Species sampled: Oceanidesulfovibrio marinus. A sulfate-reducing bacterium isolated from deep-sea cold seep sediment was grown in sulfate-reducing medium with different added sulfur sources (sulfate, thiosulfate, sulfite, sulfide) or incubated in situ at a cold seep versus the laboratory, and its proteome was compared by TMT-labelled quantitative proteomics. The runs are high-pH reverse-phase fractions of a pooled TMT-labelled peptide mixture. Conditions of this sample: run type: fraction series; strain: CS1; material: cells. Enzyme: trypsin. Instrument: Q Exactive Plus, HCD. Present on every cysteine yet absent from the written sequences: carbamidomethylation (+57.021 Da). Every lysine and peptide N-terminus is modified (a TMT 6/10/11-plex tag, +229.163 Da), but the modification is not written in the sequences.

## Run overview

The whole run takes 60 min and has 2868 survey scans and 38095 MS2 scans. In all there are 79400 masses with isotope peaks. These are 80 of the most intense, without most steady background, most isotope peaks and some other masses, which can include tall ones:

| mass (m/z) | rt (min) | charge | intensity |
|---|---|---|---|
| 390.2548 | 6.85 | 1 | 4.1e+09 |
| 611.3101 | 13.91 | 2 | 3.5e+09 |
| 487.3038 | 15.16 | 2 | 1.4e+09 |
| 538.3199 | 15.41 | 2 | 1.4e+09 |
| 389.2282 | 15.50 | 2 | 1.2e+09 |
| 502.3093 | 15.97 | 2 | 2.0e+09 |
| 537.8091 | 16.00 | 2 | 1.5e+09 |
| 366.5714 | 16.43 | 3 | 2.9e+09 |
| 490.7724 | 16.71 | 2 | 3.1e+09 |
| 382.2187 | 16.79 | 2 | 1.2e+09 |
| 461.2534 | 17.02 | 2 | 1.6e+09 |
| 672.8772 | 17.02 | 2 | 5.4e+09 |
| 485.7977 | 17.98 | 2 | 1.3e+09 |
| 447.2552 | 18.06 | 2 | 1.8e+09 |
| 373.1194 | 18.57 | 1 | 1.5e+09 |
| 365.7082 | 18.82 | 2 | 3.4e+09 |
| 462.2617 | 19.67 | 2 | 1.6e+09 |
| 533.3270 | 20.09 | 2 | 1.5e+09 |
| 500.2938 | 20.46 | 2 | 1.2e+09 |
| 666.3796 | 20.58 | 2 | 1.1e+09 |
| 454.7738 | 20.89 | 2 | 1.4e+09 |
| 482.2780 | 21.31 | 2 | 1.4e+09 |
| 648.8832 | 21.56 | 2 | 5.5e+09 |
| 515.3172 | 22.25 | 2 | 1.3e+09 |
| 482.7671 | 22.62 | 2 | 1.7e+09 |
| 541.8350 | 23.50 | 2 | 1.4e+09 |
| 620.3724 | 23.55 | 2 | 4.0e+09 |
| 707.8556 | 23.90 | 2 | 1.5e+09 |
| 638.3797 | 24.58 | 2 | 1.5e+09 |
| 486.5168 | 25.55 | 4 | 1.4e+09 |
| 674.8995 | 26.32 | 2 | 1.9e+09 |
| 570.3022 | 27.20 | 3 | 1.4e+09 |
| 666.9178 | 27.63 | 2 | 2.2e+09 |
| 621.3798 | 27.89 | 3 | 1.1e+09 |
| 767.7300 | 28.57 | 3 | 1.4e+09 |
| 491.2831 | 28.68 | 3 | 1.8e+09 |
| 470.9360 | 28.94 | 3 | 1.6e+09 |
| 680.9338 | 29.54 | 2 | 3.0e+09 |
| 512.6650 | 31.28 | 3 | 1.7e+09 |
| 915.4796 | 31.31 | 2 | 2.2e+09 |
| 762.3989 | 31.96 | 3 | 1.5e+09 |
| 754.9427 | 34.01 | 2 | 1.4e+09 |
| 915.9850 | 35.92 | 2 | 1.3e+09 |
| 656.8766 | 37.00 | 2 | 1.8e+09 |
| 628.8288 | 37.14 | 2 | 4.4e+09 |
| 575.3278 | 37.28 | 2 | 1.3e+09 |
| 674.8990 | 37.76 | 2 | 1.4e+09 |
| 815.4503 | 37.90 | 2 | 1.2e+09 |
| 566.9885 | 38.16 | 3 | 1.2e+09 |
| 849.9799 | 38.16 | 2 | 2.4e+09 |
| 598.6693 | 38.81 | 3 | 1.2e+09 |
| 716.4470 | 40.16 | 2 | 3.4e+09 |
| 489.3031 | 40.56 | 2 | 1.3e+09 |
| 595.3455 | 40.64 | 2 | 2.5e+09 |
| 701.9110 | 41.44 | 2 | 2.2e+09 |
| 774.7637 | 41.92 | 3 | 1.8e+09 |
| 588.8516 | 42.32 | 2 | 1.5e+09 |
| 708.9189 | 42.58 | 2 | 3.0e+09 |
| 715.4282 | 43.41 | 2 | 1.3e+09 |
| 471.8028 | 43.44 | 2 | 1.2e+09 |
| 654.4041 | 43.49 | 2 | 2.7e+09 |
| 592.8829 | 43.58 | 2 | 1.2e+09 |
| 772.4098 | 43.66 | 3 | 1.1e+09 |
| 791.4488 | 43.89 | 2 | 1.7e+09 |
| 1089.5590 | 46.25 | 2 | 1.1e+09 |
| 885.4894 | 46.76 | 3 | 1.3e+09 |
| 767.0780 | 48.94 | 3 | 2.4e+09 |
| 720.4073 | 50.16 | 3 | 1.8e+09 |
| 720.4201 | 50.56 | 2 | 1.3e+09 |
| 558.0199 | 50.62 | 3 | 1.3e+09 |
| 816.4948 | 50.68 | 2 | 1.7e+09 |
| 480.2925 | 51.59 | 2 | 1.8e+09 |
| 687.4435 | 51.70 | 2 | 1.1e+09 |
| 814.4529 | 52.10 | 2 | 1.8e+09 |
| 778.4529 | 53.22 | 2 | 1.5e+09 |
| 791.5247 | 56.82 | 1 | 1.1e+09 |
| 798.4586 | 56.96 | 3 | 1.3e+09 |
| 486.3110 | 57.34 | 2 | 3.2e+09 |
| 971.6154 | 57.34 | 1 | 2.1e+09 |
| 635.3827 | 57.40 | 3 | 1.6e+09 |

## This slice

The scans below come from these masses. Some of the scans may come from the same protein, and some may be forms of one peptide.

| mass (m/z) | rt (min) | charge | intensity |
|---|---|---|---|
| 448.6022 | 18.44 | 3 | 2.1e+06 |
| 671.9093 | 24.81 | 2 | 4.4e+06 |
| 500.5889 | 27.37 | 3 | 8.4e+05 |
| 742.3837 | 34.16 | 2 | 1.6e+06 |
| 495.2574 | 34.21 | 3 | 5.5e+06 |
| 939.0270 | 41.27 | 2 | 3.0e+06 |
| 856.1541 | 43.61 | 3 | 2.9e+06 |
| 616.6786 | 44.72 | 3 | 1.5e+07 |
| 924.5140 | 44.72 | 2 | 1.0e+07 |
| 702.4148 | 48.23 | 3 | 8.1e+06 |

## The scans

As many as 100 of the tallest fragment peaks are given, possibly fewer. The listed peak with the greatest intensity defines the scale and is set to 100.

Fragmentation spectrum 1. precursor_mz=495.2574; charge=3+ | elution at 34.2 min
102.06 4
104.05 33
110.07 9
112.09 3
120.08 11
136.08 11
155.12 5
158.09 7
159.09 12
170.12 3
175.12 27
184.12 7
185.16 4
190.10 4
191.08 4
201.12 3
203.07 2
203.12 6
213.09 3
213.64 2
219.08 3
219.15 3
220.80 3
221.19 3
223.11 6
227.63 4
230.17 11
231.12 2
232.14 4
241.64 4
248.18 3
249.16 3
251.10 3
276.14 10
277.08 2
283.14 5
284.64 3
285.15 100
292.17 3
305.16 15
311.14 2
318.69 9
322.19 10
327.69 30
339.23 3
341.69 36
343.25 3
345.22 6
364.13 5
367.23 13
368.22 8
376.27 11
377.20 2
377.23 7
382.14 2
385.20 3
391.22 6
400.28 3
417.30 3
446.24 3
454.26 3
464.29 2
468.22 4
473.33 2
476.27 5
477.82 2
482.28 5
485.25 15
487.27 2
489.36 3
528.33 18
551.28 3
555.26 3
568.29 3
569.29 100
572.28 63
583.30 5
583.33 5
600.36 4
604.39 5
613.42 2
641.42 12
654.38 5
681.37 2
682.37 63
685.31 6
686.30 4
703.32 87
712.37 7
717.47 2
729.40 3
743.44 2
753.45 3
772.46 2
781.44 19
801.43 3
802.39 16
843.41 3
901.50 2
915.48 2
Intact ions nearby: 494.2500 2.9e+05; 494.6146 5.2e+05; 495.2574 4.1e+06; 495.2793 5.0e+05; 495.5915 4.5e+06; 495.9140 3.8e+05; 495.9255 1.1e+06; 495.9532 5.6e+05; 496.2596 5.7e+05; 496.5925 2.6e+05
Peaks accounted for:
b3++ 285.15
b3 569.29
y5 703.32
b4 682.37
y4 572.28
b4++ 341.69
imm(M) 104.05
y1 175.12
b5 781.44
y6 802.39
y2-NH3 305.16
y3 485.25
b1 367.23
whole tag 230.17
imm(F) 120.08
imm(Y) 136.08
b3-H2O++ 276.14
y2 322.19
imm(H) 110.07
b1++ 184.12
y1-NH3 158.09
b5++ 391.22
int VM-CO 203.12
y5-H2O 685.31
int SY-CO 223.11
a4 654.38
int MSY-H2O 364.13
int YF-CO 283.14
y5-NH3 686.30
y3-NH3 468.22
b2++ 227.63
int MS-CO 191.08
int MS 219.08
a5 753.45
b2 454.26
int SY 251.10
a1 339.23
y4-NH3 555.26
imm(R-NH3) 112.09
b3-H2O 551.28
int MSY 382.14
y7 915.48
int YF 311.14
int VM 231.12
int SD 203.07
Call: HSDLVMSYFR (prob. 0.99)

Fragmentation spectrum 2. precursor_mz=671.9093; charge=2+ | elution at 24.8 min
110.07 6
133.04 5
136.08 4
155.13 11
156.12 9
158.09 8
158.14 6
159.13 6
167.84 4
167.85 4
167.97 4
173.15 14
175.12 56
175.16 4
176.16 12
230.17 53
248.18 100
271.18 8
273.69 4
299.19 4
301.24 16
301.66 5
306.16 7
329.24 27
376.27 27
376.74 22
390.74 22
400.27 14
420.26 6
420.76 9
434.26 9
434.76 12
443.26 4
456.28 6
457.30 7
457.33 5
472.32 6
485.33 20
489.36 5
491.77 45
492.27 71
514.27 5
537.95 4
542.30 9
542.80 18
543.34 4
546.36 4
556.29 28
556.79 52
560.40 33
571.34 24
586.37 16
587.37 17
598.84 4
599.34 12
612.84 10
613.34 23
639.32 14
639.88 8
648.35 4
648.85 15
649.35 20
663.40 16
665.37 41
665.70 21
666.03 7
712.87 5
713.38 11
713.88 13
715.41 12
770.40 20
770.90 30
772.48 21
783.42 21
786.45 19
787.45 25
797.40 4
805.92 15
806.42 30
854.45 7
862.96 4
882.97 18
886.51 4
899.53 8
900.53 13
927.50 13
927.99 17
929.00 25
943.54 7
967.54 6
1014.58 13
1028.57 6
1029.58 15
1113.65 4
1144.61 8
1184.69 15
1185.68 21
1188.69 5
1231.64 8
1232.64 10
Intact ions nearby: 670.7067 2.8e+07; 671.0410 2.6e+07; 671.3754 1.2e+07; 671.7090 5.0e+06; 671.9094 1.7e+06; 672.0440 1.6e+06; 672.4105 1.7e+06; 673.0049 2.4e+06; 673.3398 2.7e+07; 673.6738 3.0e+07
Peaks accounted for:
whole tag 230.17
y3 560.40
y1 376.27
b1 329.24
b4 571.34
y5 772.48
b6 783.42
precursor-NH3++ 663.40
a1 301.24
b2 400.27
y8 1014.58
y6-H2O++ 434.76
b7 854.45
y7 943.54
b3 457.30
b8 967.54
y2 489.36
a4 543.34
y6 886.51
Call: VAGNPDAIK (prob. 0.99)

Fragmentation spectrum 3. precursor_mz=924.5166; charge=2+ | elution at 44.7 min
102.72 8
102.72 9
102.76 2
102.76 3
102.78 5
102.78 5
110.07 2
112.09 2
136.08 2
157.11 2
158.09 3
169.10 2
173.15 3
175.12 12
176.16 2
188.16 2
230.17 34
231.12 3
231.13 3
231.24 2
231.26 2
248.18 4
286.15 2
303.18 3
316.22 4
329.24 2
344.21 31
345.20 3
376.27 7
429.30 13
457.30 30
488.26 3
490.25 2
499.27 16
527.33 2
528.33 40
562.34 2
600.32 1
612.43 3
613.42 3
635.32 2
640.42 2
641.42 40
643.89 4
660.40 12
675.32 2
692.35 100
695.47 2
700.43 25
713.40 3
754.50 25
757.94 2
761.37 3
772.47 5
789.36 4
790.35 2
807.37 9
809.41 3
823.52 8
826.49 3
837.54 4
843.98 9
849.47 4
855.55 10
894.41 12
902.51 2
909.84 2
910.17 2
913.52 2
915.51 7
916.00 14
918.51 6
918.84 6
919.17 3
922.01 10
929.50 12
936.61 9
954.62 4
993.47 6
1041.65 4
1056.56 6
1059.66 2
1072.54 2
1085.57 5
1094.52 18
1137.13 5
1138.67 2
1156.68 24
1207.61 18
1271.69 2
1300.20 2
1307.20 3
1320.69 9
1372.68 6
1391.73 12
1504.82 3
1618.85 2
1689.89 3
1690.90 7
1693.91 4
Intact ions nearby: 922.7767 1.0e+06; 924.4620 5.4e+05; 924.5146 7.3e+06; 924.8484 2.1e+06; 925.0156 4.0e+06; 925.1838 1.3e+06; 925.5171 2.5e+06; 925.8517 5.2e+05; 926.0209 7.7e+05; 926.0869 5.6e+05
Peaks accounted for:
y7 692.35
b3 528.33
b4 641.42
whole tag 230.17
b1 344.21
b2 457.30
b5 754.50
b9 1156.68
y12 1207.61
y11 1094.52
precursor-NH3++ 916.00
a2 429.30
y1 175.12
y14 1391.73
y9 894.41
b6 855.55
y13 1320.69
y8 807.37
b7-H2O 936.61
precursor-H2O++ 915.51
y10 993.47
b8 1041.65
b7 954.62
a1 316.22
b6-H2O 837.54
y15 1504.82
a4 613.42
y5 488.26
y1-NH3 158.09
y3 303.18
b9-H2O 1138.67
y7-NH3 675.32
imm(R-NH3) 112.09
y3-NH3 286.15
y8-NH3 790.35
y1-H2O 157.11
y6 635.32
Call: NIAIITVSN[Deamidated]GFGQAGR (prob. 0.99)

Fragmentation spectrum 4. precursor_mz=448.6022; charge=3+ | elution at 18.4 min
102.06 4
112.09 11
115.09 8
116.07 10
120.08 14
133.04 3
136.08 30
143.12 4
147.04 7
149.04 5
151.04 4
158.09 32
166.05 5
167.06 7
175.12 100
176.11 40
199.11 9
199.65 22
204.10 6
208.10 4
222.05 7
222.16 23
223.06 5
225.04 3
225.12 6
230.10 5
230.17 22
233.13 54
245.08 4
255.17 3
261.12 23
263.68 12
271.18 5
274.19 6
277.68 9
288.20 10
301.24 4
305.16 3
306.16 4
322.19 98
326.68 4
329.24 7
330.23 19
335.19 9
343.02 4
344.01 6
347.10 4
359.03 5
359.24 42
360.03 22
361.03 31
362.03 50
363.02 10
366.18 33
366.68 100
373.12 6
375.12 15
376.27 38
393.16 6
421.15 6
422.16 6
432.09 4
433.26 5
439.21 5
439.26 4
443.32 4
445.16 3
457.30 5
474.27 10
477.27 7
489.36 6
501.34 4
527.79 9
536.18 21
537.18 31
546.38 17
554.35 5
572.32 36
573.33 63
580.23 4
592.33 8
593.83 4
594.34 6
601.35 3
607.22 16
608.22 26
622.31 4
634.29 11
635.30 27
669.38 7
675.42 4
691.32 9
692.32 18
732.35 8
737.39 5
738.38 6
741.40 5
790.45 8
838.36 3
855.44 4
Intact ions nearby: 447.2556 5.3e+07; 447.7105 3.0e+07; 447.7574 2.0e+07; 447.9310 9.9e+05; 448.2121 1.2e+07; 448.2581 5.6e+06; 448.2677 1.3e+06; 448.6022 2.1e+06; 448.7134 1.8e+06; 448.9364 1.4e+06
Compared with scan 2, this peptide measures about 0.98 Da heavier. Recurring here: that scan's b1, b3, y1 and y2. Shifted by that mass: that scan's b4 to 572.32, b7 to 855.44.
Peaks accounted for:
y1 376.27
b4 572.32
whole tag 230.17
b5 669.38
b1 329.24
y2 489.36
b3 457.30
b7 855.44
y4 675.42
a1 301.24
Call: VAGN[Deamidated]PDAIK (prob. 0.60)

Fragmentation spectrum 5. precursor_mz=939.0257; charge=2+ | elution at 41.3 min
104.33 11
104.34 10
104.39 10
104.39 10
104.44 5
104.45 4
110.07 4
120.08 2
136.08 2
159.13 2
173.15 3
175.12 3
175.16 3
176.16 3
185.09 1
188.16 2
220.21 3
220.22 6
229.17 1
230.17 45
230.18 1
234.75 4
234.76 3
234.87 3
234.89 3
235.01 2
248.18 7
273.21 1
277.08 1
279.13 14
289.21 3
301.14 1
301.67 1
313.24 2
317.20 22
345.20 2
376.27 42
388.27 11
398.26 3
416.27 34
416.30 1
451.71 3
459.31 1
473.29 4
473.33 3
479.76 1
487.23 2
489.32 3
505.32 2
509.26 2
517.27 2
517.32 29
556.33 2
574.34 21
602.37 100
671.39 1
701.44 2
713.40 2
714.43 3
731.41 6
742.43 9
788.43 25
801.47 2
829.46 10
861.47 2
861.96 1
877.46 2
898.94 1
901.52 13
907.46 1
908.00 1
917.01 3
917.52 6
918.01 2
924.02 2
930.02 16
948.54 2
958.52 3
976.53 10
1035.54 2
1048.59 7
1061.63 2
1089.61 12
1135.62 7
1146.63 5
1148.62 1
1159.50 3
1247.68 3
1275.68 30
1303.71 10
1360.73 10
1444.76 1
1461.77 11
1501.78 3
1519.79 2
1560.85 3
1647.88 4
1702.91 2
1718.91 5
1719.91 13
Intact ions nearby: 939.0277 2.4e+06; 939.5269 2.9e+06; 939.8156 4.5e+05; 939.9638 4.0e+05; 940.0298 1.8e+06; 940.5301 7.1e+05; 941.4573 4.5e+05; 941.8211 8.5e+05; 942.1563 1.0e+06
Peaks accounted for:
y3 602.37
whole tag 230.17
y1 376.27
b2 416.27
b11 1275.68
b3 517.32
y5 788.43
b1 317.20
b4 574.34
precursor-H2O++ 930.02
y6 901.52
b9 1089.61
a2 388.27
y12 1461.77
y11 1360.73
b7 829.46
b8 976.53
y10 1303.71
b6 742.43
y7 1048.59
y8 1135.62
y4 731.41
b10 1146.63
b2-H2O 398.26
b13 1501.78
a11 1247.68
a3 489.32
a1 289.21
b8-H2O 958.52
y13 1560.85
a6 714.43
y2 505.32
a7 801.47
y4-H2O 713.40
b4-H2O 556.33
a8 948.54
imm(F) 120.08
b5 671.39
y12-NH3 1444.76
Call: SVTGPASFLGEPEK (prob. 0.99)

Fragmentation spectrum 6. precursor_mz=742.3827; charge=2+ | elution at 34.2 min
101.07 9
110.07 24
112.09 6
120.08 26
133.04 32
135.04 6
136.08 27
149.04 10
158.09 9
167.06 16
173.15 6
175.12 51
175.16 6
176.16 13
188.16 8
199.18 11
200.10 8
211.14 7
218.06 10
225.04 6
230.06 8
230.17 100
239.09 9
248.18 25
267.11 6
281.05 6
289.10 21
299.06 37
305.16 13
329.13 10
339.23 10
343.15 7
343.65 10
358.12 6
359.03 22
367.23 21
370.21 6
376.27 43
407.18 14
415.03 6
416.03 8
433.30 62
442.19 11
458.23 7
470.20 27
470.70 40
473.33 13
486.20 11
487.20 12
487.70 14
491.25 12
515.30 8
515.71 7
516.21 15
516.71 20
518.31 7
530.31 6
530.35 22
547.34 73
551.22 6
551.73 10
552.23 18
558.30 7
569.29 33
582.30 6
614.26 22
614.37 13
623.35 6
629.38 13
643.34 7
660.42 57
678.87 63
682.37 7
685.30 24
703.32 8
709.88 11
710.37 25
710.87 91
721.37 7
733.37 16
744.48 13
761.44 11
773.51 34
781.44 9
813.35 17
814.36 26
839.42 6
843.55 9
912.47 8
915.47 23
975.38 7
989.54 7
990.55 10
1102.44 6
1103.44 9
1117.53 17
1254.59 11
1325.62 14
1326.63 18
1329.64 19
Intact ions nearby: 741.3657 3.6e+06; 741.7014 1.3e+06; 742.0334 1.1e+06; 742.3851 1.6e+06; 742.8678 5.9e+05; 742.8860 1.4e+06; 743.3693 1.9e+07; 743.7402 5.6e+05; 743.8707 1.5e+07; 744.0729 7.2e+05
Same neutral mass as scan 1, in a different charge state and at about the same time. The peaks in common include that scan's b1, b3, b4, b5, y1, y5 and y7.
Peaks accounted for:
whole tag 230.17
y1 175.12
b3 569.29
imm(Y) 136.08
imm(F) 120.08
imm(H) 110.07
y7 915.47
b1 367.23
y9 1117.53
precursor-H2O++ 733.37
y2-NH3 305.16
b7-H2O++ 491.25
y5-NH3++ 343.65
a1 339.23
b5 781.44
y1-NH3 158.09
y5 703.32
b4 682.37
imm(R-NH3) 112.09
Call: HSDLVMSYFR (prob. 0.99)

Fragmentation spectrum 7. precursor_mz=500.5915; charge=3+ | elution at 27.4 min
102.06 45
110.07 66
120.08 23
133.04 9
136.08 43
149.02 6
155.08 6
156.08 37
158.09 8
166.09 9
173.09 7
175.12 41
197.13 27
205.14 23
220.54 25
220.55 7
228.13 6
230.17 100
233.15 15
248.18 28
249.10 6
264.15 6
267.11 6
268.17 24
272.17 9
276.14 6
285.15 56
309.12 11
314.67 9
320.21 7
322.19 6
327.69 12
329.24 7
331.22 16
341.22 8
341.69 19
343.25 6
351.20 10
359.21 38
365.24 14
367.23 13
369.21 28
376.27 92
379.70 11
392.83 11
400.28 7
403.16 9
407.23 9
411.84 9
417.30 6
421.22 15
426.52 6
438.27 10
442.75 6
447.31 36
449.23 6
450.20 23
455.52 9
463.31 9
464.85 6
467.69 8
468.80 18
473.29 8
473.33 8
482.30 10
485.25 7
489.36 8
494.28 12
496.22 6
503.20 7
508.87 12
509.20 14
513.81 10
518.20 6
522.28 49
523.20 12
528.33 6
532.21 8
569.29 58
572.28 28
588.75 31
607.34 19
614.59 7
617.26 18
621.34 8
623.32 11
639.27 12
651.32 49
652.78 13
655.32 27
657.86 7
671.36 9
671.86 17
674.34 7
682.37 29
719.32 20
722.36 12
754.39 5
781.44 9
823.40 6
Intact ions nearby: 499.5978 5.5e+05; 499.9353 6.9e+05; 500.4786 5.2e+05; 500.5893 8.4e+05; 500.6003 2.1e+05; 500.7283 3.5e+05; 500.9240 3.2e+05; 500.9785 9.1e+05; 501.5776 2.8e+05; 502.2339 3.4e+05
Relative to scan 6, this peptide measures about 16.00 Da heavier. Shared peaks include that scan's b1, b3, b4, b5 and y1. Moved by the same mass: scan 6's y5 to 719.32.
Peaks accounted for:
whole tag 230.17
imm(H) 110.07
b3 569.29
b3++ 285.15
imm(Y) 136.08
y1 175.12
b4 682.37
y4 572.28
y5-CH4SO 655.32
imm(F) 120.08
y5 719.32
b4++ 341.69
b1 367.23
b5 781.44
y1-NH3 158.09
y3 485.25
b3-H2O++ 276.14
y2 322.19
y6-CH4SO 754.39
Call: HSDLVM[Oxidation]SYFR (prob. 0.99)

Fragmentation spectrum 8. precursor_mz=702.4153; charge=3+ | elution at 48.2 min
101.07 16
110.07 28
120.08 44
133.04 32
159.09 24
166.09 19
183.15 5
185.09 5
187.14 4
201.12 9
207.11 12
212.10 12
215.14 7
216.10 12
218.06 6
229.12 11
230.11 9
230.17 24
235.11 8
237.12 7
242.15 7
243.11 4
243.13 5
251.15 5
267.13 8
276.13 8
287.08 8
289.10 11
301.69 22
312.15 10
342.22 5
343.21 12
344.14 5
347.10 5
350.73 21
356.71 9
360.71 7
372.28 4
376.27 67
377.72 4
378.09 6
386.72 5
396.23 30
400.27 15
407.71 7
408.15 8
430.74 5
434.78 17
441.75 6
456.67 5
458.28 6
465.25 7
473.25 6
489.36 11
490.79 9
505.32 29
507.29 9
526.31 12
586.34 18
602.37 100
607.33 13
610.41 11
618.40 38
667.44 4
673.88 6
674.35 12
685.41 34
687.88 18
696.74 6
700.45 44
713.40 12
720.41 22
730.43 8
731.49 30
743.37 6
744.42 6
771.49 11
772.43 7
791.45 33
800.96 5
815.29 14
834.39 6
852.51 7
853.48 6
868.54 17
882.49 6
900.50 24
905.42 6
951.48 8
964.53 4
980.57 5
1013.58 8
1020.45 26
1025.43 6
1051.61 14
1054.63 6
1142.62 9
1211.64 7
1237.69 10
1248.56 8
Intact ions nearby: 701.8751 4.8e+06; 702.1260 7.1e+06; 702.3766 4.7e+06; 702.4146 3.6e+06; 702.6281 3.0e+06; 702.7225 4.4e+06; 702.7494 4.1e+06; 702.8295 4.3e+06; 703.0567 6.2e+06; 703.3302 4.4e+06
Peaks accounted for:
y1 376.27
y3 618.40
y4 731.49
y2 505.32
imm(H) 110.07
imm(W) 159.09
whole tag 230.17
b11++ 687.88
y5++ 434.78
y5 868.54
imm(Q) 101.07
b2 400.27
b9 1051.61
b4 610.41
b10 1237.69
b7 852.51
b12++ 744.42
y6 1054.63
precursor-NH3+++ 696.74
y13++ 853.48
b8 980.57
b13++ 800.96
b5 667.44
int GGQ 243.11
a2 372.28
Call: GLPIGGQQAWHLLEK (prob. 0.99)
Probably mixed in: LDTDCADIDLTTLQTQAPNIK/4 at m/z 701.88, with b2 458.28, y2 489.36, b4 674.35, y4 700.45, y5 771.49, b5 834.39, b6 905.42, b7 1020.45, b9 1248.56

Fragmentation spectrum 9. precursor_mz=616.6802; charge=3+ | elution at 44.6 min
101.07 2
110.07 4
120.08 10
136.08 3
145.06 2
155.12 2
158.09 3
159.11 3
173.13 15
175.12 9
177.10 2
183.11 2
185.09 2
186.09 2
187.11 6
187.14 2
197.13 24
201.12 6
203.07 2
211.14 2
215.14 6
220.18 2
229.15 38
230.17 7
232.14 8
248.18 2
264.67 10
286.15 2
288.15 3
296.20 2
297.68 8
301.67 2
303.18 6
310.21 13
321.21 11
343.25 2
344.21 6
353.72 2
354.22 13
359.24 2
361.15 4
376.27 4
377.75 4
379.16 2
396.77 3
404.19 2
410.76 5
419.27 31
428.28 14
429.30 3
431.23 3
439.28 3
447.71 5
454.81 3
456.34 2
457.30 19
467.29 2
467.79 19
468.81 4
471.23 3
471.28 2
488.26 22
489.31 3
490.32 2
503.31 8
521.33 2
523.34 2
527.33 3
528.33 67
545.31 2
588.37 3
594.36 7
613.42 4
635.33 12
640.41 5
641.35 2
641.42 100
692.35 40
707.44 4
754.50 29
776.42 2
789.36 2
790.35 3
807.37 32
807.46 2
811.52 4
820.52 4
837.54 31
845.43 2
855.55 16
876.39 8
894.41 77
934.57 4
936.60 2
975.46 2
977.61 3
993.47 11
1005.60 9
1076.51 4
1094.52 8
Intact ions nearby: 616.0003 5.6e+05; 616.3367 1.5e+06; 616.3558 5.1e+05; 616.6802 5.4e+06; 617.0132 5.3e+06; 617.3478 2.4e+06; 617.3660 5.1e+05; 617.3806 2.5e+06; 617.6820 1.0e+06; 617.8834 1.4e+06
Same neutral mass as scan 3, in a different charge state and at about the same time. Recurring here: scan 3's y3, y5, y6, y7, y8, y9, y10 and y11.
Peaks accounted for:
b4 641.42
y9 894.41
b3 528.33
y7 692.35
y8 807.37
b6-H2O 837.54
b5 754.50
int IT-H2O 197.13
y5 488.26
b2 457.30
b6 855.55
int TV-CO 173.13
y6 635.33
y10 993.47
imm(F) 120.08
y1 175.12
y2 232.14
y11 1094.52
y9-H2O 876.39
whole tag 230.17
y3 303.18
int VS 187.11
int IT 215.14
b1 344.21
int TV 201.12
y9++ 447.71
a4 613.42
y11-H2O 1076.51
int TVS 288.15
y4 431.23
a2 429.30
y8-NH3 790.35
y1-NH3 158.09
int VS-CO 159.11
y5-NH3 471.23
b7-H2O 936.60
int IT-CO 187.14
y8++ 404.19
int SN[Deamidated] 203.07
y10-H2O 975.46
int TV-H2O 183.11
int GQ 186.09
y3-NH3 286.15
imm(Q) 101.07
Call: NIAIITVSN[Deamidated]GFGQAGR (prob. 0.99)

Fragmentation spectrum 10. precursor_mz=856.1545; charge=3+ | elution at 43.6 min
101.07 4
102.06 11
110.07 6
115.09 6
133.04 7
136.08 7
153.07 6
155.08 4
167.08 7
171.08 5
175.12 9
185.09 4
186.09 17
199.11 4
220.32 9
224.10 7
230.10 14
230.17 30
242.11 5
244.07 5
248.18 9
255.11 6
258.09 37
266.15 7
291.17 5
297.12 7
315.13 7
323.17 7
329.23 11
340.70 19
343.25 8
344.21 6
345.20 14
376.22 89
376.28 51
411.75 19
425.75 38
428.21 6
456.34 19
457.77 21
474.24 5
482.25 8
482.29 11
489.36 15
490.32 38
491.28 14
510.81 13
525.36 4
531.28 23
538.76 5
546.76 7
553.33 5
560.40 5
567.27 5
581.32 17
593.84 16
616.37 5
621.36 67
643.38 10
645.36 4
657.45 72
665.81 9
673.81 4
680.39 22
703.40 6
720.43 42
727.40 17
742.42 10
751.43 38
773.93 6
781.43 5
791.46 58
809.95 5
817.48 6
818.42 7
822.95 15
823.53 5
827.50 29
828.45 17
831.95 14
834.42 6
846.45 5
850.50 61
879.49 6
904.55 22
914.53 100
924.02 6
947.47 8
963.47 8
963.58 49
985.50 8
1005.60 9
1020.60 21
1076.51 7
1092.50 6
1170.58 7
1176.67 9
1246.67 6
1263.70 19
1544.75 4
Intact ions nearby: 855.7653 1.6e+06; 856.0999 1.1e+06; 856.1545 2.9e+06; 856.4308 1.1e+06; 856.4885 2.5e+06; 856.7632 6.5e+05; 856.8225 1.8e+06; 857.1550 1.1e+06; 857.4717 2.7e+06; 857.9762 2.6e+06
Peaks accounted for:
b5++ 376.22
y3 621.36
b6 850.50
y5 791.46
y1 376.28
b7 963.58
y4 720.43
b6++ 425.75
y2 490.32
b5 751.43
whole tag 230.17
y6 904.55
b4 680.39
b8 1020.60
b4++ 340.70
y10 1263.70
b3 581.32
b10-H2O++ 593.84
b15-H2O++ 822.95
b15++ 831.95
b1 345.20
b8++ 510.81
b7++ 482.29
b11-H2O++ 643.38
y9 1176.67
y7 1005.60
b2 482.25
int PS-H2O 167.08
int GPS-H2O 224.10
b16-H2O++ 879.49
y13++ 773.93
imm(H) 110.07
int PSVSG 428.21
y10-NH3 1246.67
b17++ 924.02
y4-NH3 703.40
b14++ 781.43
a3 553.33
int GPS 242.11
b3++ 291.17
int PS 185.09
int GP 155.08
Call: DHVVAVIGPSVSGNTLAVMNK (prob. 0.99)

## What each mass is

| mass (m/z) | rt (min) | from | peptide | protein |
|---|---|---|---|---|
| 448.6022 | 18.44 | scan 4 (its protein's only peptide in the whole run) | VAGN[Deamidated]PDAIK (uncertain) | AAA family ATPase (A0ABX6NDT9), if the peptide is right (rests on one peptide) |
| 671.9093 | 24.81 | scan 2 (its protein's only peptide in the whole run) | VAGNPDAIK | AAA family ATPase (A0ABX6NDT9) (rests on one peptide) |
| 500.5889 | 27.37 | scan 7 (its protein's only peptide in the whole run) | HSDLVM[Oxidation]SYFR | ABC transporter ATP-binding protein (A0A6P1ZG65) (rests on one peptide) |
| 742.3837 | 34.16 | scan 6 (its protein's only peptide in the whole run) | HSDLVMSYFR | ABC transporter ATP-binding protein (A0A6P1ZG65) (rests on one peptide) |
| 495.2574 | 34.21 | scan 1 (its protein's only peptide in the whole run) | HSDLVMSYFR | ABC transporter ATP-binding protein (A0A6P1ZG65) (rests on one peptide) |
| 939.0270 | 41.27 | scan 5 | SVTGPASFLGEPEK | ABC transporter substrate-binding protein (A0ABX6NHM9) |
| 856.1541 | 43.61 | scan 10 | DHVVAVIGPSVSGNTLAVMNK | ABC transporter substrate-binding protein (A0ABX6NHM9) |
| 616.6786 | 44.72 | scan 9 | NIAIITVSN[Deamidated]GFGQAGR | ABC transporter substrate-binding protein (A0ABX6NHM9) |
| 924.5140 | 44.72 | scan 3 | NIAIITVSN[Deamidated]GFGQAGR | ABC transporter substrate-binding protein (A0ABX6NHM9) |
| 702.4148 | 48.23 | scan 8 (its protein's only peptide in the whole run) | GLPIGGQQAWHLLEK | HEPN domain-containing protein (A0A6P1ZI50) (rests on one peptide) |

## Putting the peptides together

- Scans 3, 5, 9 and 10: 3 peptides of ABC transporter substrate-binding protein (E8L03_09815, A0ABX6NHM9). These scans cover residues 32-45, 91-111 and 161-176 of its 378 residues.